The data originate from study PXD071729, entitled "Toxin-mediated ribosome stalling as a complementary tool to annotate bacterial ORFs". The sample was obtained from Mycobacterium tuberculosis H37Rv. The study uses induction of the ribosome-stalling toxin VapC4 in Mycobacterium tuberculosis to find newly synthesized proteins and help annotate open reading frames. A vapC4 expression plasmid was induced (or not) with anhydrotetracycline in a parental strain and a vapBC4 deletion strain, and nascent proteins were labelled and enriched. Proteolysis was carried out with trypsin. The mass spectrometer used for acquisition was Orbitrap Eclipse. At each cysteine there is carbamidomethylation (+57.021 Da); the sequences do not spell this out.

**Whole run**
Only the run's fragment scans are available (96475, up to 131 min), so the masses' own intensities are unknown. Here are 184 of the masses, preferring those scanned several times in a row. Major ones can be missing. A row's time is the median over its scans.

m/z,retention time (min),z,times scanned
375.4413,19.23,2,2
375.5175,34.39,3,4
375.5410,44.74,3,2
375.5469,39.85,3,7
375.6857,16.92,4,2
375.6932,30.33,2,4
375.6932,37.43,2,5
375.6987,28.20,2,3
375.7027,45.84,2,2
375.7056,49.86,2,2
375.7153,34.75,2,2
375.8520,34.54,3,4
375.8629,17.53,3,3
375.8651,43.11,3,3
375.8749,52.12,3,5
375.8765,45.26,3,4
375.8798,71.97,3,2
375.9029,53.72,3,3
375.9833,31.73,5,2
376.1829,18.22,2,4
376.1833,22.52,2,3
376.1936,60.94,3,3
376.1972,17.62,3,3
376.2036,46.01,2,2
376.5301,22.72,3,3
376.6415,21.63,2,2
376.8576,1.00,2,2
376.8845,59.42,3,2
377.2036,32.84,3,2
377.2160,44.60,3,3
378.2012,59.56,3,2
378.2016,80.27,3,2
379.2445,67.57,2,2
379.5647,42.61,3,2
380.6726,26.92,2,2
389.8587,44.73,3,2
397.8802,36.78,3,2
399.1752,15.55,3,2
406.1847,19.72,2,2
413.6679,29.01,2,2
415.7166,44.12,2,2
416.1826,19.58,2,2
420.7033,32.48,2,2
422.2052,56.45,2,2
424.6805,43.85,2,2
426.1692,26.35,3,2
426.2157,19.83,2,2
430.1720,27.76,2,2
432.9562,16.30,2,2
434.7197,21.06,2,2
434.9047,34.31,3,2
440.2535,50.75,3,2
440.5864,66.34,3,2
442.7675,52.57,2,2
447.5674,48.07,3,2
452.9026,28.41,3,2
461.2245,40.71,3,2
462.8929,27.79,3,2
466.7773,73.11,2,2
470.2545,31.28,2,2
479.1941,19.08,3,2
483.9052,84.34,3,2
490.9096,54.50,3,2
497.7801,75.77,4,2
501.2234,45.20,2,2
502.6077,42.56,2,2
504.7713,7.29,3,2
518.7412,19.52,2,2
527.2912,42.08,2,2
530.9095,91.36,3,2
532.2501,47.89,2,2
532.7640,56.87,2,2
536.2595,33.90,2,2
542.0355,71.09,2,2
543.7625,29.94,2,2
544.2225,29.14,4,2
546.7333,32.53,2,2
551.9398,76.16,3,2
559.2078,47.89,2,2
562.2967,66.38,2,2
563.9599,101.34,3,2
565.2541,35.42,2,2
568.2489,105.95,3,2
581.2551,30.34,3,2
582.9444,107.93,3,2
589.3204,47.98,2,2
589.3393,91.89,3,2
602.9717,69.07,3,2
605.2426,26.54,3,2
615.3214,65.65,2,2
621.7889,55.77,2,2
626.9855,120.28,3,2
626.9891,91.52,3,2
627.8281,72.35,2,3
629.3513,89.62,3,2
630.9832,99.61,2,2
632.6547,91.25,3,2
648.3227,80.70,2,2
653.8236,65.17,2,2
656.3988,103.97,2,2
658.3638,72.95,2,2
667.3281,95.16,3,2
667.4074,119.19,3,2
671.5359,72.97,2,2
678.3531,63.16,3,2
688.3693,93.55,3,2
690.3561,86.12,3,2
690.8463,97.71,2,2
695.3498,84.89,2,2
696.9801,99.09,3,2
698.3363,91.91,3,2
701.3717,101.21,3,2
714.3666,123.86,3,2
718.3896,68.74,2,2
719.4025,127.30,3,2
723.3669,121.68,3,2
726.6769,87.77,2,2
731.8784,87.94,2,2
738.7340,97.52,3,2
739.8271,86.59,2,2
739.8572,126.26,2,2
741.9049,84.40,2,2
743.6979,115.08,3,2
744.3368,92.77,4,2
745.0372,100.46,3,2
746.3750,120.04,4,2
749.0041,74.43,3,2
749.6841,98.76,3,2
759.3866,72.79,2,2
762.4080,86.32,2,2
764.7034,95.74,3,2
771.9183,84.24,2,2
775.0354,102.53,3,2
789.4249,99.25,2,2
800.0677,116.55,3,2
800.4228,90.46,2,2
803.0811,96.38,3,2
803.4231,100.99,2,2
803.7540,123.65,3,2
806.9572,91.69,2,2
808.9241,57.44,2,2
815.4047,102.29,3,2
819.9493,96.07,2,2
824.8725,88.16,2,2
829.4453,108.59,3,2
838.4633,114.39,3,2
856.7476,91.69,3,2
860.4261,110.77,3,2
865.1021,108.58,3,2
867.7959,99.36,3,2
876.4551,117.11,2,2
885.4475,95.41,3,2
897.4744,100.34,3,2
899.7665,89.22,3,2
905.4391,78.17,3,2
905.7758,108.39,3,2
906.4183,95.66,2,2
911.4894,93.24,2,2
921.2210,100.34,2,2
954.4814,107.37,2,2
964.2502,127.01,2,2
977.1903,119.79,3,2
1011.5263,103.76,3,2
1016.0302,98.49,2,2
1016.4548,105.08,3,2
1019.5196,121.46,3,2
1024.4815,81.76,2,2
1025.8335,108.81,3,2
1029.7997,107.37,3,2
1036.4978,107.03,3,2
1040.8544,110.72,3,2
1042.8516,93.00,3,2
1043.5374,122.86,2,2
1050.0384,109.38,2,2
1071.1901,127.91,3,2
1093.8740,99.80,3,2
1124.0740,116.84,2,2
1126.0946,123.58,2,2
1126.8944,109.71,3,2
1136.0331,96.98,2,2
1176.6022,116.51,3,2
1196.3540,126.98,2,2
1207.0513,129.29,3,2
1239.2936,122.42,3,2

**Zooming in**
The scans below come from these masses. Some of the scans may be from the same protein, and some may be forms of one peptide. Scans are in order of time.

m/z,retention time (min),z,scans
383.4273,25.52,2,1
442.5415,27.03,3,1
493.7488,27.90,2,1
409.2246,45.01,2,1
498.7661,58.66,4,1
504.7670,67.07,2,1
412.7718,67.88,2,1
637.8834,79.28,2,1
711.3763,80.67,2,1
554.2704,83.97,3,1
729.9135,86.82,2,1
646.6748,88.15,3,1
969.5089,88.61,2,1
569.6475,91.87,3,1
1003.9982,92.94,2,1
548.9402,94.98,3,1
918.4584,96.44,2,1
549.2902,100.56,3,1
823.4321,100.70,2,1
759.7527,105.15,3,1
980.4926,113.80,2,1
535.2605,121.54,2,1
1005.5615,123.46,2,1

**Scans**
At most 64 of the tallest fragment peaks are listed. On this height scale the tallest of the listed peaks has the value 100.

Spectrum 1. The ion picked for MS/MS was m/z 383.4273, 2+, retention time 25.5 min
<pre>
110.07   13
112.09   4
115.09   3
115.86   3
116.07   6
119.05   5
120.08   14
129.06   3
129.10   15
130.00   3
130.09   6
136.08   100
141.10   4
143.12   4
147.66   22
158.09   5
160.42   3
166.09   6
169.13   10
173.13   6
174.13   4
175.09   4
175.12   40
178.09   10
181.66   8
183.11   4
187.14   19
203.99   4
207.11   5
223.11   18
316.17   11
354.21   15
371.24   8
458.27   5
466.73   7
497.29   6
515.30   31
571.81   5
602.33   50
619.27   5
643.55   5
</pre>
Peak annotations: no assignments
Top candidate: no reliable match

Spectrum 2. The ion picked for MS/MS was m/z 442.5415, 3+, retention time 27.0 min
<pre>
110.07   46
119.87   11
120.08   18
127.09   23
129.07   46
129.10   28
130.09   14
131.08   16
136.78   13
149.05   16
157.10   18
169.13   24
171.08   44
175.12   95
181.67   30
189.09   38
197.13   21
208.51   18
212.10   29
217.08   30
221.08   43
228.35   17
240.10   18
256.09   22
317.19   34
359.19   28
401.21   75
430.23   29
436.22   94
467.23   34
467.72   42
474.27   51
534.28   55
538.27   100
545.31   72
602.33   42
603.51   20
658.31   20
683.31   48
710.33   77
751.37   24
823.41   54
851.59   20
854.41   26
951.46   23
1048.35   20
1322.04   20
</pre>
Peak annotations:
175.12 y1 +R
401.21 y3 +PE
538.27 y4 +H
710.33 y6 +GD
823.41 y7 +L
951.46 y8 +Q
217.08 b2 +TD
467.23 y8-H2O++
467.72 y8-NH3++
189.09 a2
110.07 immonium H
Top candidate: TDSAQLGDHPER (prob. 99%)
Source protein: Probable methylmalonyl-CoA mutase small subunit (mutA, P9WJK7)

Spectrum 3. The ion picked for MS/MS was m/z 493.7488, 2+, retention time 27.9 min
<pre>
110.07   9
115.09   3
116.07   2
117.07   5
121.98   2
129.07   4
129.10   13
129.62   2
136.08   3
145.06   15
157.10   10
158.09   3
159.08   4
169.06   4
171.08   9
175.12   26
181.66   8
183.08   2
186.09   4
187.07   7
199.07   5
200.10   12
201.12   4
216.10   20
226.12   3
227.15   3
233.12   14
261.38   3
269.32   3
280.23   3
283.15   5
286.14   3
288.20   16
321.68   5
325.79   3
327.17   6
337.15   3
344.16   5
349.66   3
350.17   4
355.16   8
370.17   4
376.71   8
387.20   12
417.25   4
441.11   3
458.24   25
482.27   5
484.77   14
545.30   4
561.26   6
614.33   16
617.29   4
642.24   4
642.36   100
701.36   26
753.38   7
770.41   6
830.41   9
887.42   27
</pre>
Peak annotations:
175.12 y1 +R
387.20 y3 +PD
458.24 y4 +A
614.33 y6 +GV
701.36 y7 +S
887.42 y9 +GE
157.10 b2 +VG
286.14 b3 +E
158.09 y1-NH3
370.17 y3-NH3
355.16 b4-H2O
129.10 a2
Top candidate: VGESGVAPDR (prob. 99%)
Source protein: Probable methylmalonyl-CoA mutase small subunit (mutA, P9WJK7)
Likely interfering peptide: SGAQPQEIR, 2+, precursor 493.26. Ions: b2 145.06, b3 216.10, y2 288.20, b4 344.16, y3 417.25, y4 545.30, y5 642.36

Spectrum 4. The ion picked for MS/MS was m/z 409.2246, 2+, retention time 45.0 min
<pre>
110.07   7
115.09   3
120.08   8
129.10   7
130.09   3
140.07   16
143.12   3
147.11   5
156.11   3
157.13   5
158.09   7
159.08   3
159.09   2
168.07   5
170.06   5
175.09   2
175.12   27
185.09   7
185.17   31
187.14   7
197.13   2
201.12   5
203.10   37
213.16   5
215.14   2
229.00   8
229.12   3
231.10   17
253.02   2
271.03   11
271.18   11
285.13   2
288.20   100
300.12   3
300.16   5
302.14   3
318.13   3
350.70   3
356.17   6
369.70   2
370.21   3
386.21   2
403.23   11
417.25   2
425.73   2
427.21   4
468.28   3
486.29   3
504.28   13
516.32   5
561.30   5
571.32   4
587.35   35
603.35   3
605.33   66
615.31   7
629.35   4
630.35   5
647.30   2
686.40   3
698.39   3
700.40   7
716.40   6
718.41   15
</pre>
Peak annotations:
175.12 y1 +R
288.20 y2 +I
403.23 y3 +D
516.32 y4 +I
587.35 y5 +A
716.40 y6 +E
231.10 b2 +TE
302.14 b3 +A
158.09 y1-NH3
271.18 y2-NH3
386.21 y3-NH3
698.39 y6-H2O
203.10 a2
201.12 int ID-CO
229.12 int ID
300.16 int AID
Top candidate: TEAIDIR (prob. 99%)
Source protein: Putative diacyglycerol O-acyltransferase Rv2484c (Rv2484c, P9WKB3)
Likely interfering peptide: VLTSELR, 2+, precursor 409.24. Ions: b2 213.16, y3 417.25, y4 504.28, y5 605.33, y6 718.41

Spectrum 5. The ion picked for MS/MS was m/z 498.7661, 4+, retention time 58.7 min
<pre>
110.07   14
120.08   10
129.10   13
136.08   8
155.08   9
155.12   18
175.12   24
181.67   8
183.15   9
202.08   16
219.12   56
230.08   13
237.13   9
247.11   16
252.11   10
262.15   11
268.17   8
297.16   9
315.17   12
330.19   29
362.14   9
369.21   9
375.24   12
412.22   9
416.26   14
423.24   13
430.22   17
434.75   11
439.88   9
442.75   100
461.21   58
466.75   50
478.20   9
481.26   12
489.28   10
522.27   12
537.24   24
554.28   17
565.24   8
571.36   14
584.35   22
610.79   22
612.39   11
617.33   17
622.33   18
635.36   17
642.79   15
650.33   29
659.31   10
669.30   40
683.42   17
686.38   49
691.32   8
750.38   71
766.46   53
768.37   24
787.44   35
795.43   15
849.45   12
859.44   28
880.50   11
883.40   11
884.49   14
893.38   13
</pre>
Peak annotations:
175.12 y1 +R
416.26 y4 +LAG
612.39 y6 +PV
766.46 y8 +PG
880.50 y9 +N
622.33 y12++ +PEH
237.13 b2 +VH
537.24 b5 +GDQ
650.33 b6 +I
110.07 immonium H
Top candidate: VHGDQIVPEHNPGPVLAGR (prob. 99%)
Source protein: TIGR03089 family protein (Rv3268, P96873)
Likely interfering peptide: M(ox)VDLM(ox)ISR, 2+, precursor 498.75. Ions: b2 247.11, y2 262.15, b3 362.14, y3 375.24, y4 522.27, y5 635.36, y6 750.38, y7 849.45

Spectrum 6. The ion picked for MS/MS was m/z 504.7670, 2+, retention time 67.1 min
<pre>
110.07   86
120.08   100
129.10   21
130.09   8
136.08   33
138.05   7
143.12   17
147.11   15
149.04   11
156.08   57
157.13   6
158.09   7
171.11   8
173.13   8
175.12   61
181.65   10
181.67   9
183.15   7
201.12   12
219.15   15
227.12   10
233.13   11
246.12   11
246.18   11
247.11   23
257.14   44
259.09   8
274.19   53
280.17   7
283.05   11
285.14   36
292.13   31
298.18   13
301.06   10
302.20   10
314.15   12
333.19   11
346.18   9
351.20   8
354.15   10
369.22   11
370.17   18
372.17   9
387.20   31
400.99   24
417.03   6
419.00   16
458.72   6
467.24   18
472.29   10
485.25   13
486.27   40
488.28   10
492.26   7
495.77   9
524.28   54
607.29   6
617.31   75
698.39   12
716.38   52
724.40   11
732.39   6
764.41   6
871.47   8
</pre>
Peak annotations:
156.08 y1 +H
227.12 y2 +A
314.15 y3 +S
524.28 y5 +PL
724.40 y7 +SI
871.47 y8 +F
285.14 b2 +HF
372.17 b3 +S
485.25 b4 +I
354.15 b3-H2O
467.24 b4-H2O
764.41 b7-H2O
257.14 a2
495.77 parent-H2O++
280.17 int SIP-H2O
298.18 int SIP
369.22 int PLSA
110.07 immonium H
120.08 immonium F
Top candidate: HFSIPLSAH (prob. 99%)
Source protein: Conserved protein (Rv0580c, O53777)

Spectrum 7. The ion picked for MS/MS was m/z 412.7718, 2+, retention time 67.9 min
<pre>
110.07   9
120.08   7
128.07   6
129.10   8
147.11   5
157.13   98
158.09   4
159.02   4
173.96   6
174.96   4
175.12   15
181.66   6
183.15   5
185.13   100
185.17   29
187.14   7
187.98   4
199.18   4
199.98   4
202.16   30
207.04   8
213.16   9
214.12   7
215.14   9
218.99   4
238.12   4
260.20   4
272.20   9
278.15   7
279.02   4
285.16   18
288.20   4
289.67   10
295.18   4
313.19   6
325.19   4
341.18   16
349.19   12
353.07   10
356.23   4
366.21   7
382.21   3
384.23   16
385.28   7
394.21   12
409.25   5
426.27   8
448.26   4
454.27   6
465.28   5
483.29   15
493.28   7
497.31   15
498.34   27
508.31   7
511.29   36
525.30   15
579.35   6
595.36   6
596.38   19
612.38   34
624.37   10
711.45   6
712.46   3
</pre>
Peak annotations:
175.12 y1 +R
288.20 y2 +L
498.34 y4 +PI
612.38 y5 +N
711.45 y6 +V
356.23 y6++
213.16 b2 +LV
158.09 y1-NH3
595.36 y5-NH3
185.17 a2
Top candidate: LVNPILR (prob. 99%)
Source protein: Conserved protein (Rv0580c, O53777)

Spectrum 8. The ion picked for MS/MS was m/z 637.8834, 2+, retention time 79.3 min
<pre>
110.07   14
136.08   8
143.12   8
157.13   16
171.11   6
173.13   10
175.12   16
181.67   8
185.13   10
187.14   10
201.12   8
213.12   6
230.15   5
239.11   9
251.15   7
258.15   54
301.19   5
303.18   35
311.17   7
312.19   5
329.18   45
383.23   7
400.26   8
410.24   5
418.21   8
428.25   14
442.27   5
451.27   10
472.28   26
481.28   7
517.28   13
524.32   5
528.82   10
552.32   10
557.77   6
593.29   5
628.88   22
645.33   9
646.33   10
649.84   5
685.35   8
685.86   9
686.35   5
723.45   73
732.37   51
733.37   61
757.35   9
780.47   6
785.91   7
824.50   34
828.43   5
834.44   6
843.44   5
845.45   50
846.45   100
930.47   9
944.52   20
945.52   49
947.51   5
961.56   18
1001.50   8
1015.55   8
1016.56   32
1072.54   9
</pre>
Peak annotations:
175.12 y1 +R
723.45 y7
824.50 y8 +T
961.56 y9 +H
481.28 y9++
201.12 b2 +SL
451.27 b4 +LH
552.32 b5 +T
472.28 y9-H2O++
528.82 y10-H2O++
173.13 a2
524.32 a5
628.88 parent-H2O++
312.19 int TPL
383.23 int TPLA
110.07 immonium H
Top candidate: SLLHTPLAGPLR (prob. 99%)
Source protein: Conserved protein (Rv0580c, O53777)
Likely interfering peptide: ALTIDYYAASHDTLTTR, 3+, precursor 637.99. Ions: b2 185.13, y7 843.44, y8 930.47, y9 1001.50, y10 1072.54

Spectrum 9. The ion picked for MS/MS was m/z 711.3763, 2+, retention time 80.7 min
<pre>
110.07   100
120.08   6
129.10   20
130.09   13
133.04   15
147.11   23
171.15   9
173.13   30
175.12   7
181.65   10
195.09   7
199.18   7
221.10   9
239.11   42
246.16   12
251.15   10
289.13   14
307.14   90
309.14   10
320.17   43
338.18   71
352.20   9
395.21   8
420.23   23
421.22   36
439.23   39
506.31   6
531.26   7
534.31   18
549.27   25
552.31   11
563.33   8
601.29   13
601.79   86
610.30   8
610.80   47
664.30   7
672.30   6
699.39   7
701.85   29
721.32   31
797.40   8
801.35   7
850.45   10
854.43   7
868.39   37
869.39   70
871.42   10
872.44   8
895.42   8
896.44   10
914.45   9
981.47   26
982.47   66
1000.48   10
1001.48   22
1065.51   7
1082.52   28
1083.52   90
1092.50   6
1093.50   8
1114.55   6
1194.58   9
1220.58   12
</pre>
Peak annotations:
175.12 y1 +R
506.31 y4 +FAI
563.33 y5 +G
850.45 y8 +TAD
1194.58 y11 +DTQ
199.18 a2
120.08 immonium F
Top candidate: LLDTQTADGFAIR with an M+1 precursor (prob. 55%); HTRPRRNGNASR (prob. 5%)
The evidence is split between these peptides.
Source protein: Probable methylmalonyl-CoA mutase small subunit (mutA, P9WJK7), if the peptide is right

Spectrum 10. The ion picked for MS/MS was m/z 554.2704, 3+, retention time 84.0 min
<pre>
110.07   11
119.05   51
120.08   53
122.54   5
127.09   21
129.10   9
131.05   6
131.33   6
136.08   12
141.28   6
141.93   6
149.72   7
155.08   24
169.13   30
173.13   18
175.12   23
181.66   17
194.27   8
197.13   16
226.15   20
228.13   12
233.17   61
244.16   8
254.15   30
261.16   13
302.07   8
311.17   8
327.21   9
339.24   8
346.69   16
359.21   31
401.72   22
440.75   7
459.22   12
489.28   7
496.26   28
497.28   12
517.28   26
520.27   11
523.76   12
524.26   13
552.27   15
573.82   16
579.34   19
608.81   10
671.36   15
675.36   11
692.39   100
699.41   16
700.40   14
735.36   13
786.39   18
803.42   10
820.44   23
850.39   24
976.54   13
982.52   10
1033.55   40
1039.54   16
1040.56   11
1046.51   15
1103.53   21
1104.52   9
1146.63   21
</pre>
Peak annotations:
175.12 y1 +R
459.22 y3 +M(ox)H
735.36 y5 +YL
850.39 y6 +D
1046.51 y8 +PV
523.76 y8++
1103.53 y9 +G
552.27 y9++
608.81 y10++ +L
671.36 y5-CH4SO
786.39 y6-CH4SO
982.52 y8-CH4SO
1039.54 y9-CH4SO
173.13 a2
110.07 immonium H
136.08 immonium Y
524.26 y8++ isotope
Top candidate: LSDELGPVDYLM(ox)HR (prob. 99%)
Source protein: Putative diacyglycerol O-acyltransferase Rv2484c (Rv2484c, P9WKB3)

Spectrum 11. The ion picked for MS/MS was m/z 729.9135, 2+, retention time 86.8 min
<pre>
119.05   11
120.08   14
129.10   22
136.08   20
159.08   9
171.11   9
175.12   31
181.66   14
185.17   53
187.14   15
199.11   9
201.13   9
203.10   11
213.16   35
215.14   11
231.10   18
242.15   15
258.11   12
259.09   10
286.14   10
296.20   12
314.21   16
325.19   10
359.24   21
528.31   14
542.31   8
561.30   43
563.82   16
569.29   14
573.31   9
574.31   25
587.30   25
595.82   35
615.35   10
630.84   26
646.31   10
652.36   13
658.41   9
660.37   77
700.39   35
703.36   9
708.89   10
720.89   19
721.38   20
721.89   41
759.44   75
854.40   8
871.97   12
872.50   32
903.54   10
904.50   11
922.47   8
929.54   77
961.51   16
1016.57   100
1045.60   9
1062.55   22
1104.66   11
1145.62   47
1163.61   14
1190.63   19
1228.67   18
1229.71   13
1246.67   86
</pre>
Peak annotations:
175.12 y1 +R
359.24 y3 +AL
561.30 y5 +SD
660.37 y6 +V
759.44 y7 +V
929.54 y9 +GL
1016.57 y10 +S
1145.62 y11 +E
573.31 y11++
1246.67 y12 +T
213.16 b2 +VL
314.21 b3 +T
587.30 b6 +ESG
700.39 b7 +L
296.20 b3-H2O
569.29 b6-H2O
185.17 a2
171.11 int GL
187.14 int LT-CO
203.10 int TE-CO
215.14 int LT
231.10 int TE
Top candidate: VLTESGLVVSDALR (prob. 99%)
Source protein: Probable methylmalonyl-CoA mutase small subunit (mutA, P9WJK7)

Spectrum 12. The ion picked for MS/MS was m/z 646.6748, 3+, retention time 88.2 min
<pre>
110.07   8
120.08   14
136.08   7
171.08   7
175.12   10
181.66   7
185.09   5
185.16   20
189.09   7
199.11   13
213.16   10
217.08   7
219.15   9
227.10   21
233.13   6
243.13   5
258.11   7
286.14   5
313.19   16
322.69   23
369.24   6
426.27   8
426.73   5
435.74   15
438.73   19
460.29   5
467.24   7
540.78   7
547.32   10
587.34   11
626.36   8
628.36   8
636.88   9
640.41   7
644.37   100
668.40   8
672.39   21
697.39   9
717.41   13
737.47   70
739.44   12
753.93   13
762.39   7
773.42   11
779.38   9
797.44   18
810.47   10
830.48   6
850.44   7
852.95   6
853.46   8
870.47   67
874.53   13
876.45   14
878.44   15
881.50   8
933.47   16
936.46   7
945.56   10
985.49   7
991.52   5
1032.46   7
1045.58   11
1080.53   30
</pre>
Peak annotations:
175.12 y1 +R
640.41 y6
737.47 y7 +P
369.24 y7++
874.53 y8 +H
945.56 y9 +A
587.34 y11++ +DI
636.88 y12++ +V
672.39 y13++ +A
753.93 y14++ +Y
797.44 y15++ +S
217.08 b2 +TD
628.36 y12-NH3++
852.95 y16-NH3++
189.09 a2
286.14 int AVD
110.07 immonium H
136.08 immonium Y
853.46 y16-NH3++ isotope
Top candidate: TDQSYAVDIAHPPAALLR (prob. 99%)
Source protein: Conserved protein (Rv0580c, O53777)
Likely interfering peptide: IAQLLEAAAADPEPSTAIR, 3+, precursor 646.35. Ions: b3 313.19, b4 426.27, y4 460.29, y5 547.32, y6 644.37, b6 668.40, b7 739.44, y7 773.42, b8 810.47, y8 870.47, b9 881.50, y9 985.49

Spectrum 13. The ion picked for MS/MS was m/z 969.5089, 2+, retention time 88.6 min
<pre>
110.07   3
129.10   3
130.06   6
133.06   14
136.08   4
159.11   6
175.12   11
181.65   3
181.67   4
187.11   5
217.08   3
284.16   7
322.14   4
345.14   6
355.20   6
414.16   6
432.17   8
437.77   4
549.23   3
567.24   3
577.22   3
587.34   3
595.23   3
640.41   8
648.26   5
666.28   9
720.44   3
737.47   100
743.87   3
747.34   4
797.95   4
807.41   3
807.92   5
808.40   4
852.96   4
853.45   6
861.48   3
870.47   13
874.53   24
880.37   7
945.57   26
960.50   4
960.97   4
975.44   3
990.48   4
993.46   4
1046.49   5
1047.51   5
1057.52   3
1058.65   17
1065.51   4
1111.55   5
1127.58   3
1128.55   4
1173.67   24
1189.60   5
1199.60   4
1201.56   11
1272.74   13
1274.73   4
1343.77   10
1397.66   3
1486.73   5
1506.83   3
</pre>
The same neutral mass as scan 12, at another charge and at about the same time. Recurring here: that scan's b2, y1, y6, y7, y8, y9 and y11++.
Peak annotations:
175.12 y1 +R
640.41 y6
737.47 y7 +P
874.53 y8 +H
945.57 y9 +A
1058.65 y10 +I
1173.67 y11 +D
587.34 y11++
1272.74 y12 +V
1343.77 y13 +A
1506.83 y14 +Y
861.48 y16++ +QS
217.08 b2 +TD
345.14 b3 +Q
432.17 b4 +S
595.23 b5 +Y
666.28 b6 +A
880.37 b8 +VD
993.46 b9 +I
1201.56 b11 +AH
720.44 y7-NH3
852.96 y16-NH3++
414.16 b4-H2O
577.22 b5-H2O
648.26 b6-H2O
747.34 b7-H2O
975.44 b9-H2O
1046.49 b10-H2O
960.50 parent-H2O++
110.07 immonium H
136.08 immonium Y
Top candidate: TDQSYAVDIAHPPAALLR (prob. 99%)
Source protein: Conserved protein (Rv0580c, O53777)

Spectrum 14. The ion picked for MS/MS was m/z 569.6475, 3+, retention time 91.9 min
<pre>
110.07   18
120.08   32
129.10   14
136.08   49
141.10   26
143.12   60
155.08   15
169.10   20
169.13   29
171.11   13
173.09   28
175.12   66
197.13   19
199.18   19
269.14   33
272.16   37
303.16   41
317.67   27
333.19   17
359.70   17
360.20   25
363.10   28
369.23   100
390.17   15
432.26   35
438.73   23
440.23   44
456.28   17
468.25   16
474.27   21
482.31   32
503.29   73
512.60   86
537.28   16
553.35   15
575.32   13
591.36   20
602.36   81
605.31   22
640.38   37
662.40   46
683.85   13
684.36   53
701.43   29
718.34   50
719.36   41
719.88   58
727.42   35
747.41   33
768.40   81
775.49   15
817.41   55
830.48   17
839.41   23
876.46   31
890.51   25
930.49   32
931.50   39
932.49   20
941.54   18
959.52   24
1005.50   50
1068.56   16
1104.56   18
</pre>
Peak annotations:
175.12 y1 +R
333.19 y3 +AS
432.26 y4 +V
503.29 y5 +A
602.36 y6 +V
701.43 y7 +V
830.48 y8 +E
959.52 y9 +E
440.23 b4
537.28 b5 +P
269.14 b5++
317.67 b6++ +P
747.41 b7 +I
876.46 b8 +E
438.73 b8++
1005.50 b9 +E
1104.56 b10 +V
Top candidate: DRPAPPIEEVVAVASR with an M+1 precursor (prob. 99%)
Source protein: Probable methylmalonyl-CoA mutase small subunit (mutA, P9WJK7)

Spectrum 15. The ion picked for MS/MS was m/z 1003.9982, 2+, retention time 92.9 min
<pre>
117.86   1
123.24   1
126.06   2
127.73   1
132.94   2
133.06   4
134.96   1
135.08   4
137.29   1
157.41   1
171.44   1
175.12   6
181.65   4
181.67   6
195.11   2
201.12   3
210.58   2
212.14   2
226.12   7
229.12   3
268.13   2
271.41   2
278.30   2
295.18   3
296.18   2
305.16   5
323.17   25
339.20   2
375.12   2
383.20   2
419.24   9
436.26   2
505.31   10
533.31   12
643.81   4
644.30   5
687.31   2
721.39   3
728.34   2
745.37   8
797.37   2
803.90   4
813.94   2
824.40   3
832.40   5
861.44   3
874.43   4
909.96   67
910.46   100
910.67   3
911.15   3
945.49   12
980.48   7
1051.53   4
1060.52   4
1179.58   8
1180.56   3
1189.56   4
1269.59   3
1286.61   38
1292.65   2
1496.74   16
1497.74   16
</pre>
Peak annotations:
175.12 y1 +R
419.24 y3 +LM
745.37 y6 +PND
832.40 y7 +S
945.49 y8 +L
1060.52 y9 +D
1189.56 y10 +E
1286.61 y11 +P
643.81 y11++
1496.74 y13 +PI
861.44 y15++ +PQ
909.96 y16++ +P
383.20 b4
721.39 b7 +QPI
728.34 y6-NH3
1269.59 y11-NH3
803.90 y14-H2O++
268.13 b3-H2O
195.11 int PP
201.12 int LS
226.12 int PQ
229.12 int DL
323.17 int PPQ
339.20 int QPI
533.31 int PPQPI
644.30 y11++ isotope
910.46 y16++ isotope
1497.74 y13 isotope
Top candidate: STPPQPIPEDLSPNDLMR (prob. 99%)
Source protein: Putative diacyglycerol O-acyltransferase Rv2484c (Rv2484c, P9WKB3)

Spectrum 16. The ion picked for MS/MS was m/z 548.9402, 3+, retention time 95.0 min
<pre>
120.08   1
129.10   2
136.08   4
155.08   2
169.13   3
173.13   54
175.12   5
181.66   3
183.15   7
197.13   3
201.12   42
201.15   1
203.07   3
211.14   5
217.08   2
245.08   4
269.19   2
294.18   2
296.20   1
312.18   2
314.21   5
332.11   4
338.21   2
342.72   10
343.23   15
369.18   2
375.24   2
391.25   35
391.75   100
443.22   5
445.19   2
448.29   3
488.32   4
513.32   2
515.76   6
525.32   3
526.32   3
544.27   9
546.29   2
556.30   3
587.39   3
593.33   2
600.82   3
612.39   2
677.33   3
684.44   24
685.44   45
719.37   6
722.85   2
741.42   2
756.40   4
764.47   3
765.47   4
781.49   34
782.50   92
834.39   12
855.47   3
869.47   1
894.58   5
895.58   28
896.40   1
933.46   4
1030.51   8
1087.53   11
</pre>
Against scan 10, this peptide measures about 15.99 Da lighter. Recurring here: that scan's y1. Moved by the same mass, divided by the ion's charge: scan 10's y3 to 443.22, y5 to 719.37, y6 to 834.39, y8 to 1030.51, y8++ to 515.76.
Peak annotations:
175.12 y1 +R
312.18 y2 +H
443.22 y3 +M
556.30 y4 +L
719.37 y5 +Y
834.39 y6 +D
933.46 y7 +V
1030.51 y8 +P
515.76 y8++
1087.53 y9 +G
544.27 y9++
600.82 y10++ +L
722.85 y12++ +DE
201.12 b2 +LS
445.19 b4 +DE
173.13 a2
332.11 int SDE
369.18 int GPVD
136.08 immonium Y
Top candidate: LSDELGPVDYLMHR (prob. 99%)
Source protein: Putative diacyglycerol O-acyltransferase Rv2484c (Rv2484c, P9WKB3)
Likely interfering peptide: TVLPPVLSIR, 2+, precursor 547.85. Ions: b3 314.21, y3 375.24, y4 488.32, y5 587.39, y6 684.44, y7 781.49, y8 894.58

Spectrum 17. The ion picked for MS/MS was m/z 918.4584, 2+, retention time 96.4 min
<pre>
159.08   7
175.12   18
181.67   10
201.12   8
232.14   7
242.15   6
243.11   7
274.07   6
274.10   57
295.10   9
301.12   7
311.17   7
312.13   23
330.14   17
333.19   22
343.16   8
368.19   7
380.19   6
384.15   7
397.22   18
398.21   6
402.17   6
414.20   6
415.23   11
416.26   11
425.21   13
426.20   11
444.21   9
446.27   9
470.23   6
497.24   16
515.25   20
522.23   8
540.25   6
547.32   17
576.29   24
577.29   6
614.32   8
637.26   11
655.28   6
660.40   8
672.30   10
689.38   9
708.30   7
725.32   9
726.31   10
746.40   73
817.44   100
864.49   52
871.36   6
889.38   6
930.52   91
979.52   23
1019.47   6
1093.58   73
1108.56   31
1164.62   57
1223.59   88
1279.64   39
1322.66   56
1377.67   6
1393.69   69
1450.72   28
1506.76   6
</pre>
Peak annotations:
175.12 y1 +R
416.26 y4 +GAL
576.29 y5 +C
689.38 y6 +L
746.40 y7 +G
817.44 y8 +A
930.52 y9 +L
1093.58 y10 +Y
1164.62 y11 +A
1279.64 y12 +D
1393.69 y13 +N
1506.76 y14 +I
243.11 b4
330.14 b5 +S
672.30 b8 +IND
1019.47 b11 +AYL
312.13 b5-H2O
425.21 b6-H2O
540.25 b7-NH3
655.28 b8-NH3
725.32 b9-H2O
726.31 b9-NH3
201.12 int SI
242.15 int LAG
301.12 int NDA
343.16 int IND
414.20 int INDA
Top candidate: AGGGSINDAYLAGLCGALR (prob. 99%)
Source protein: Putative diacyglycerol O-acyltransferase Rv2484c (Rv2484c, P9WKB3)
Likely interfering peptide: TGDLGAVDEDGFLTITGR, 2+, precursor 918.95. Ions: b2 159.08, y2 232.14, b3 274.10, y3 333.19, b5 444.21, y4 446.27, b6 515.25, y5 547.32, b7 614.32, y6 660.40, y8 864.49, y9 979.52, y10 1108.56, y11 1223.59, y12 1322.66, y14 1450.72

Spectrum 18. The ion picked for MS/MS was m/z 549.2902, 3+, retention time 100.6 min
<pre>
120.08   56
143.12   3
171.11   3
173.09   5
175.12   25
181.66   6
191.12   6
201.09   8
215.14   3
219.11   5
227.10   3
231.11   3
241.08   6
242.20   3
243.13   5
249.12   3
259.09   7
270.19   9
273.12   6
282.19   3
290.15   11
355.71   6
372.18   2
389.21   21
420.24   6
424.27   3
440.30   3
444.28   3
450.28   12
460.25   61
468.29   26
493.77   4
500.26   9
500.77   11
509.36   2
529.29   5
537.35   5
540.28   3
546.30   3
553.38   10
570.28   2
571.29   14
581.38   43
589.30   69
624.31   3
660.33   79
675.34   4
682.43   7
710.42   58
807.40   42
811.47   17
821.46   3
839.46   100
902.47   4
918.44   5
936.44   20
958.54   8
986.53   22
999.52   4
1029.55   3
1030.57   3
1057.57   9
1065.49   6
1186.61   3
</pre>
Peak annotations:
175.12 y1 +R
290.15 y2 +D
389.21 y3 +V
460.25 y4 +A
589.30 y5 +E
660.33 y6 +A
807.40 y7 +F
936.44 y8 +E
1065.49 y9 +E
270.19 b2 +RI
468.29 b4 +PT
581.38 b5 +L
710.42 b6 +E
355.71 b6++
839.46 b7 +E
420.24 b7++
986.53 b8 +F
493.77 b8++
1057.57 b9 +A
529.29 b9++
1186.61 b10 +E
273.12 y2-NH3
372.18 y3-NH3
571.29 y5-H2O
918.44 y8-H2O
450.28 b4-H2O
282.19 b5-H2O++
821.46 b7-H2O
242.20 a2
440.30 a4
553.38 a5
682.43 a6
811.47 a7
958.54 a8
143.12 int AV-CO
171.11 int AV
173.09 int AE-CO
191.12 int FA-CO
201.09 int AE
215.14 int TL
219.11 int FA
241.08 int EE-H2O
243.13 int LE
259.09 int EE
570.28 int PTLEE
120.08 immonium F
Top candidate: RIPTLEEFAEAVDR (prob. 99%)
Source protein: Conserved protein (Rv0580c, O53777)

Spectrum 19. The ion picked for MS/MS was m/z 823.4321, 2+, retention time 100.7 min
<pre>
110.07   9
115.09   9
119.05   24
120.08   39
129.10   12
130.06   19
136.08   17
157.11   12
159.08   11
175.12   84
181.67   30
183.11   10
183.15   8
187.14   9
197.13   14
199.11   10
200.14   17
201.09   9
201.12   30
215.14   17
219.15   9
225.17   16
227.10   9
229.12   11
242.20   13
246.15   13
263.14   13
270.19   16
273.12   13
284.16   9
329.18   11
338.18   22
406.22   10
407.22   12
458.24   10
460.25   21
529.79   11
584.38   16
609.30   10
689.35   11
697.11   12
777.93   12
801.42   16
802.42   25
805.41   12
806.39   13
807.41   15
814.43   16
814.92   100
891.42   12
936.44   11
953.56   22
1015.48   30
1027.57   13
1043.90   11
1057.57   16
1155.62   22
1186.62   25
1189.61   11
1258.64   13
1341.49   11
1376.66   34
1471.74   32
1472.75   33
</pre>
Same neutral mass as scan 18, in a different charge state and at about the same time. Recurring here: scan 18's b2, b9, b10, y1, y4, y7 and y8.
Peak annotations:
175.12 y1 +R
460.25 y4 +AVD
807.41 y7 +FAE
936.44 y8 +E
1376.66 y12
270.19 b2 +RI
1057.57 b9
1186.62 b10 +E
1471.74 b13 +AVD
157.11 y1-H2O
273.12 y2-NH3
242.20 a2
814.43 parent-H2O++
814.92 parent-NH3++
187.14 int TL-CO
197.13 int TL-H2O
199.11 int PT
201.09 int AE
215.14 int TL
120.08 immonium F
1472.75 b13 isotope
Top candidate: RIPTLEEFAEAVDR (prob. 90%)
Source protein: Conserved protein (Rv0580c, O53777)

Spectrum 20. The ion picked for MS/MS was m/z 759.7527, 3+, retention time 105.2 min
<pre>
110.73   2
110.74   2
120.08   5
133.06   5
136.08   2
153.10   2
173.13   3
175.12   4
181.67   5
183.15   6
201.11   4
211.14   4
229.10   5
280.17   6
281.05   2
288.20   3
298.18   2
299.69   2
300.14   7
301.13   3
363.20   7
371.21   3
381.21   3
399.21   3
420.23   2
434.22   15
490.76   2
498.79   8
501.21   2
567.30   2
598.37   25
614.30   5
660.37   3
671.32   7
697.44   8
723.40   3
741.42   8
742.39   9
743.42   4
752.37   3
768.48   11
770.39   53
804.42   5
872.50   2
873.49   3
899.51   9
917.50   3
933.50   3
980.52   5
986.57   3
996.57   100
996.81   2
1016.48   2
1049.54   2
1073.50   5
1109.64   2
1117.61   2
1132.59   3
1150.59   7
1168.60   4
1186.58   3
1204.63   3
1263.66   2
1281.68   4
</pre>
Peak annotations:
175.12 y1 +R
288.20 y2 +L
598.37 y5 +PVN
299.69 y5++
697.44 y6 +V
768.48 y7 +A
899.51 y8 +M
996.57 y9 +P
498.79 y9++
1109.64 y10 +L
301.13 b2 +YH
501.21 b4 +EA
614.30 b5 +L
671.32 b6 +G
770.39 b7 +V
434.22 b8++ +P
980.52 b9 +I
490.76 b9++
1168.60 b11 +ST
1281.68 b12 +L
752.37 b7-H2O
1049.54 b10-H2O
1150.59 b11-H2O
742.39 a7
183.15 int PI-CO
201.11 int PM-CO
211.14 int PI
229.10 int PM
280.17 int PIS-H2O
298.18 int PIS
300.14 int PMA
399.21 int PMAV
136.08 immonium Y
Top candidate: YHEALGVPISTLPMAVPVNLR (prob. 99%)
Source protein: Putative diacyglycerol O-acyltransferase Rv2484c (Rv2484c, P9WKB3)

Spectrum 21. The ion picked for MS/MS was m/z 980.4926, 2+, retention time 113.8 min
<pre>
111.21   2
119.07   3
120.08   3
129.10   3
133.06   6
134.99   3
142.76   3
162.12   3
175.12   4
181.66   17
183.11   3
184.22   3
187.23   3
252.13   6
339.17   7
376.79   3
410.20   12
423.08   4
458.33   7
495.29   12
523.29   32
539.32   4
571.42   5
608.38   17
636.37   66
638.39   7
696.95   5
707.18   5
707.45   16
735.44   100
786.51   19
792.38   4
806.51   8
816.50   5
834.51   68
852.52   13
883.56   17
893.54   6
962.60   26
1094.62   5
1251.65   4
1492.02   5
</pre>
Peak annotations: no assignments
Top candidate: unassigned

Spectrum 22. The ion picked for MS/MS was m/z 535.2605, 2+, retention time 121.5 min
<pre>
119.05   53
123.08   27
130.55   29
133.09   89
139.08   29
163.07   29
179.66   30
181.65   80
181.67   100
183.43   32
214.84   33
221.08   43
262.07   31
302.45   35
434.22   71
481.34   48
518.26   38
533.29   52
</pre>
Peak annotations:
533.29 y4
Top candidate: TSHNPSDRR (prob. 45%)
Source protein: Uncharacterized protein (ERS007739_02497, A0A916LBU1), if the peptide is right

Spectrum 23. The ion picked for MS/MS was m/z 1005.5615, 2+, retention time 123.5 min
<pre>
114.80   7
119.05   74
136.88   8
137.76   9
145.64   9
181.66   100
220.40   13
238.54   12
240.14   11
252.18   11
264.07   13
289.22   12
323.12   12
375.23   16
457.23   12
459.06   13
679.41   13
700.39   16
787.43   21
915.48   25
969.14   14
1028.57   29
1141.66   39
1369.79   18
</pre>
Peak annotations:
375.23 y3 +ISR
700.39 y6 +PLD
787.43 y7 +S
915.48 y8 +Q
1028.57 y9 +L
1141.66 y10 +I
1369.79 y12 +EV
457.23 b4
Top candidate: EVLDLAEVILQSPLDISR (prob. 90%)
Source protein: Putative diacyglycerol O-acyltransferase Rv2484c (Rv2484c, P9WKB3)

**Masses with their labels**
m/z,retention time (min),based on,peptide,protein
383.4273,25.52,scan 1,unassigned,-
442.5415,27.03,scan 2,TDSAQLGDHPER,mutA
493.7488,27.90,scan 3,VGESGVAPDR,mutA
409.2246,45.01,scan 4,TEAIDIR,Rv2484c
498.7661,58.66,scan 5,VHGDQIVPEHNPGPVLAGR,Rv3268
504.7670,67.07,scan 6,HFSIPLSAH,Conserved protein (O53777)
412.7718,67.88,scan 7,LVNPILR,Conserved protein (O53777)
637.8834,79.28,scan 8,SLLHTPLAGPLR,Conserved protein (O53777)
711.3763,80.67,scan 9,LLDTQTADGFAIR with an M+1 precursor (uncertain),"mutA, if the peptide is right"
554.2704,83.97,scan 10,LSDELGPVDYLM(ox)HR,Rv2484c
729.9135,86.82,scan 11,VLTESGLVVSDALR,mutA
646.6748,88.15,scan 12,TDQSYAVDIAHPPAALLR,Conserved protein (O53777)
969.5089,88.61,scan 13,TDQSYAVDIAHPPAALLR,Conserved protein (O53777)
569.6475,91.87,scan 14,DRPAPPIEEVVAVASR with an M+1 precursor,mutA
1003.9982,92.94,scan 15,STPPQPIPEDLSPNDLMR,Rv2484c
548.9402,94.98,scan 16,LSDELGPVDYLMHR,Rv2484c
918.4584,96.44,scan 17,AGGGSINDAYLAGLCGALR,Rv2484c
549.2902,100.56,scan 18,RIPTLEEFAEAVDR,Conserved protein (O53777)
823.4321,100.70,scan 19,RIPTLEEFAEAVDR,Conserved protein (O53777)
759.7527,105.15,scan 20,YHEALGVPISTLPMAVPVNLR,Rv2484c
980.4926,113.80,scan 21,unassigned,-
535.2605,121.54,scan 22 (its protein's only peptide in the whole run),TSHNPSDRR (only a guess),"Uncharacterized protein (A0A916LBU1), if the peptide is right (rests on one peptide)"
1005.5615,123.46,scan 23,EVLDLAEVILQSPLDISR,Rv2484c

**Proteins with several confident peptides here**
- Scans 2, 3, 11 and 14: 4 peptides of Probable methylmalonyl-CoA mutase small subunit (mutA, P9WJK7). These scans cover residues 32-43, 124-133, 193-208 and 249-262 of its 615 residues. Scan 9 may belong here too.
- Scans 4, 10, 15, 16, 17, 20 and 23: 6 peptides of Putative diacyglycerol O-acyltransferase Rv2484c (Rv2484c, P9WKB3). These scans cover residues 10-23, 104-121, 171-188, 257-263, 273-291 and 293-313 of its 491 residues.
- Scans 6, 7, 8, 12, 13, 18 and 19: 5 peptides of Conserved protein (Rv0580c, O53777). These scans cover residues 2-38, 54-62 and 136-149 of its 163 residues.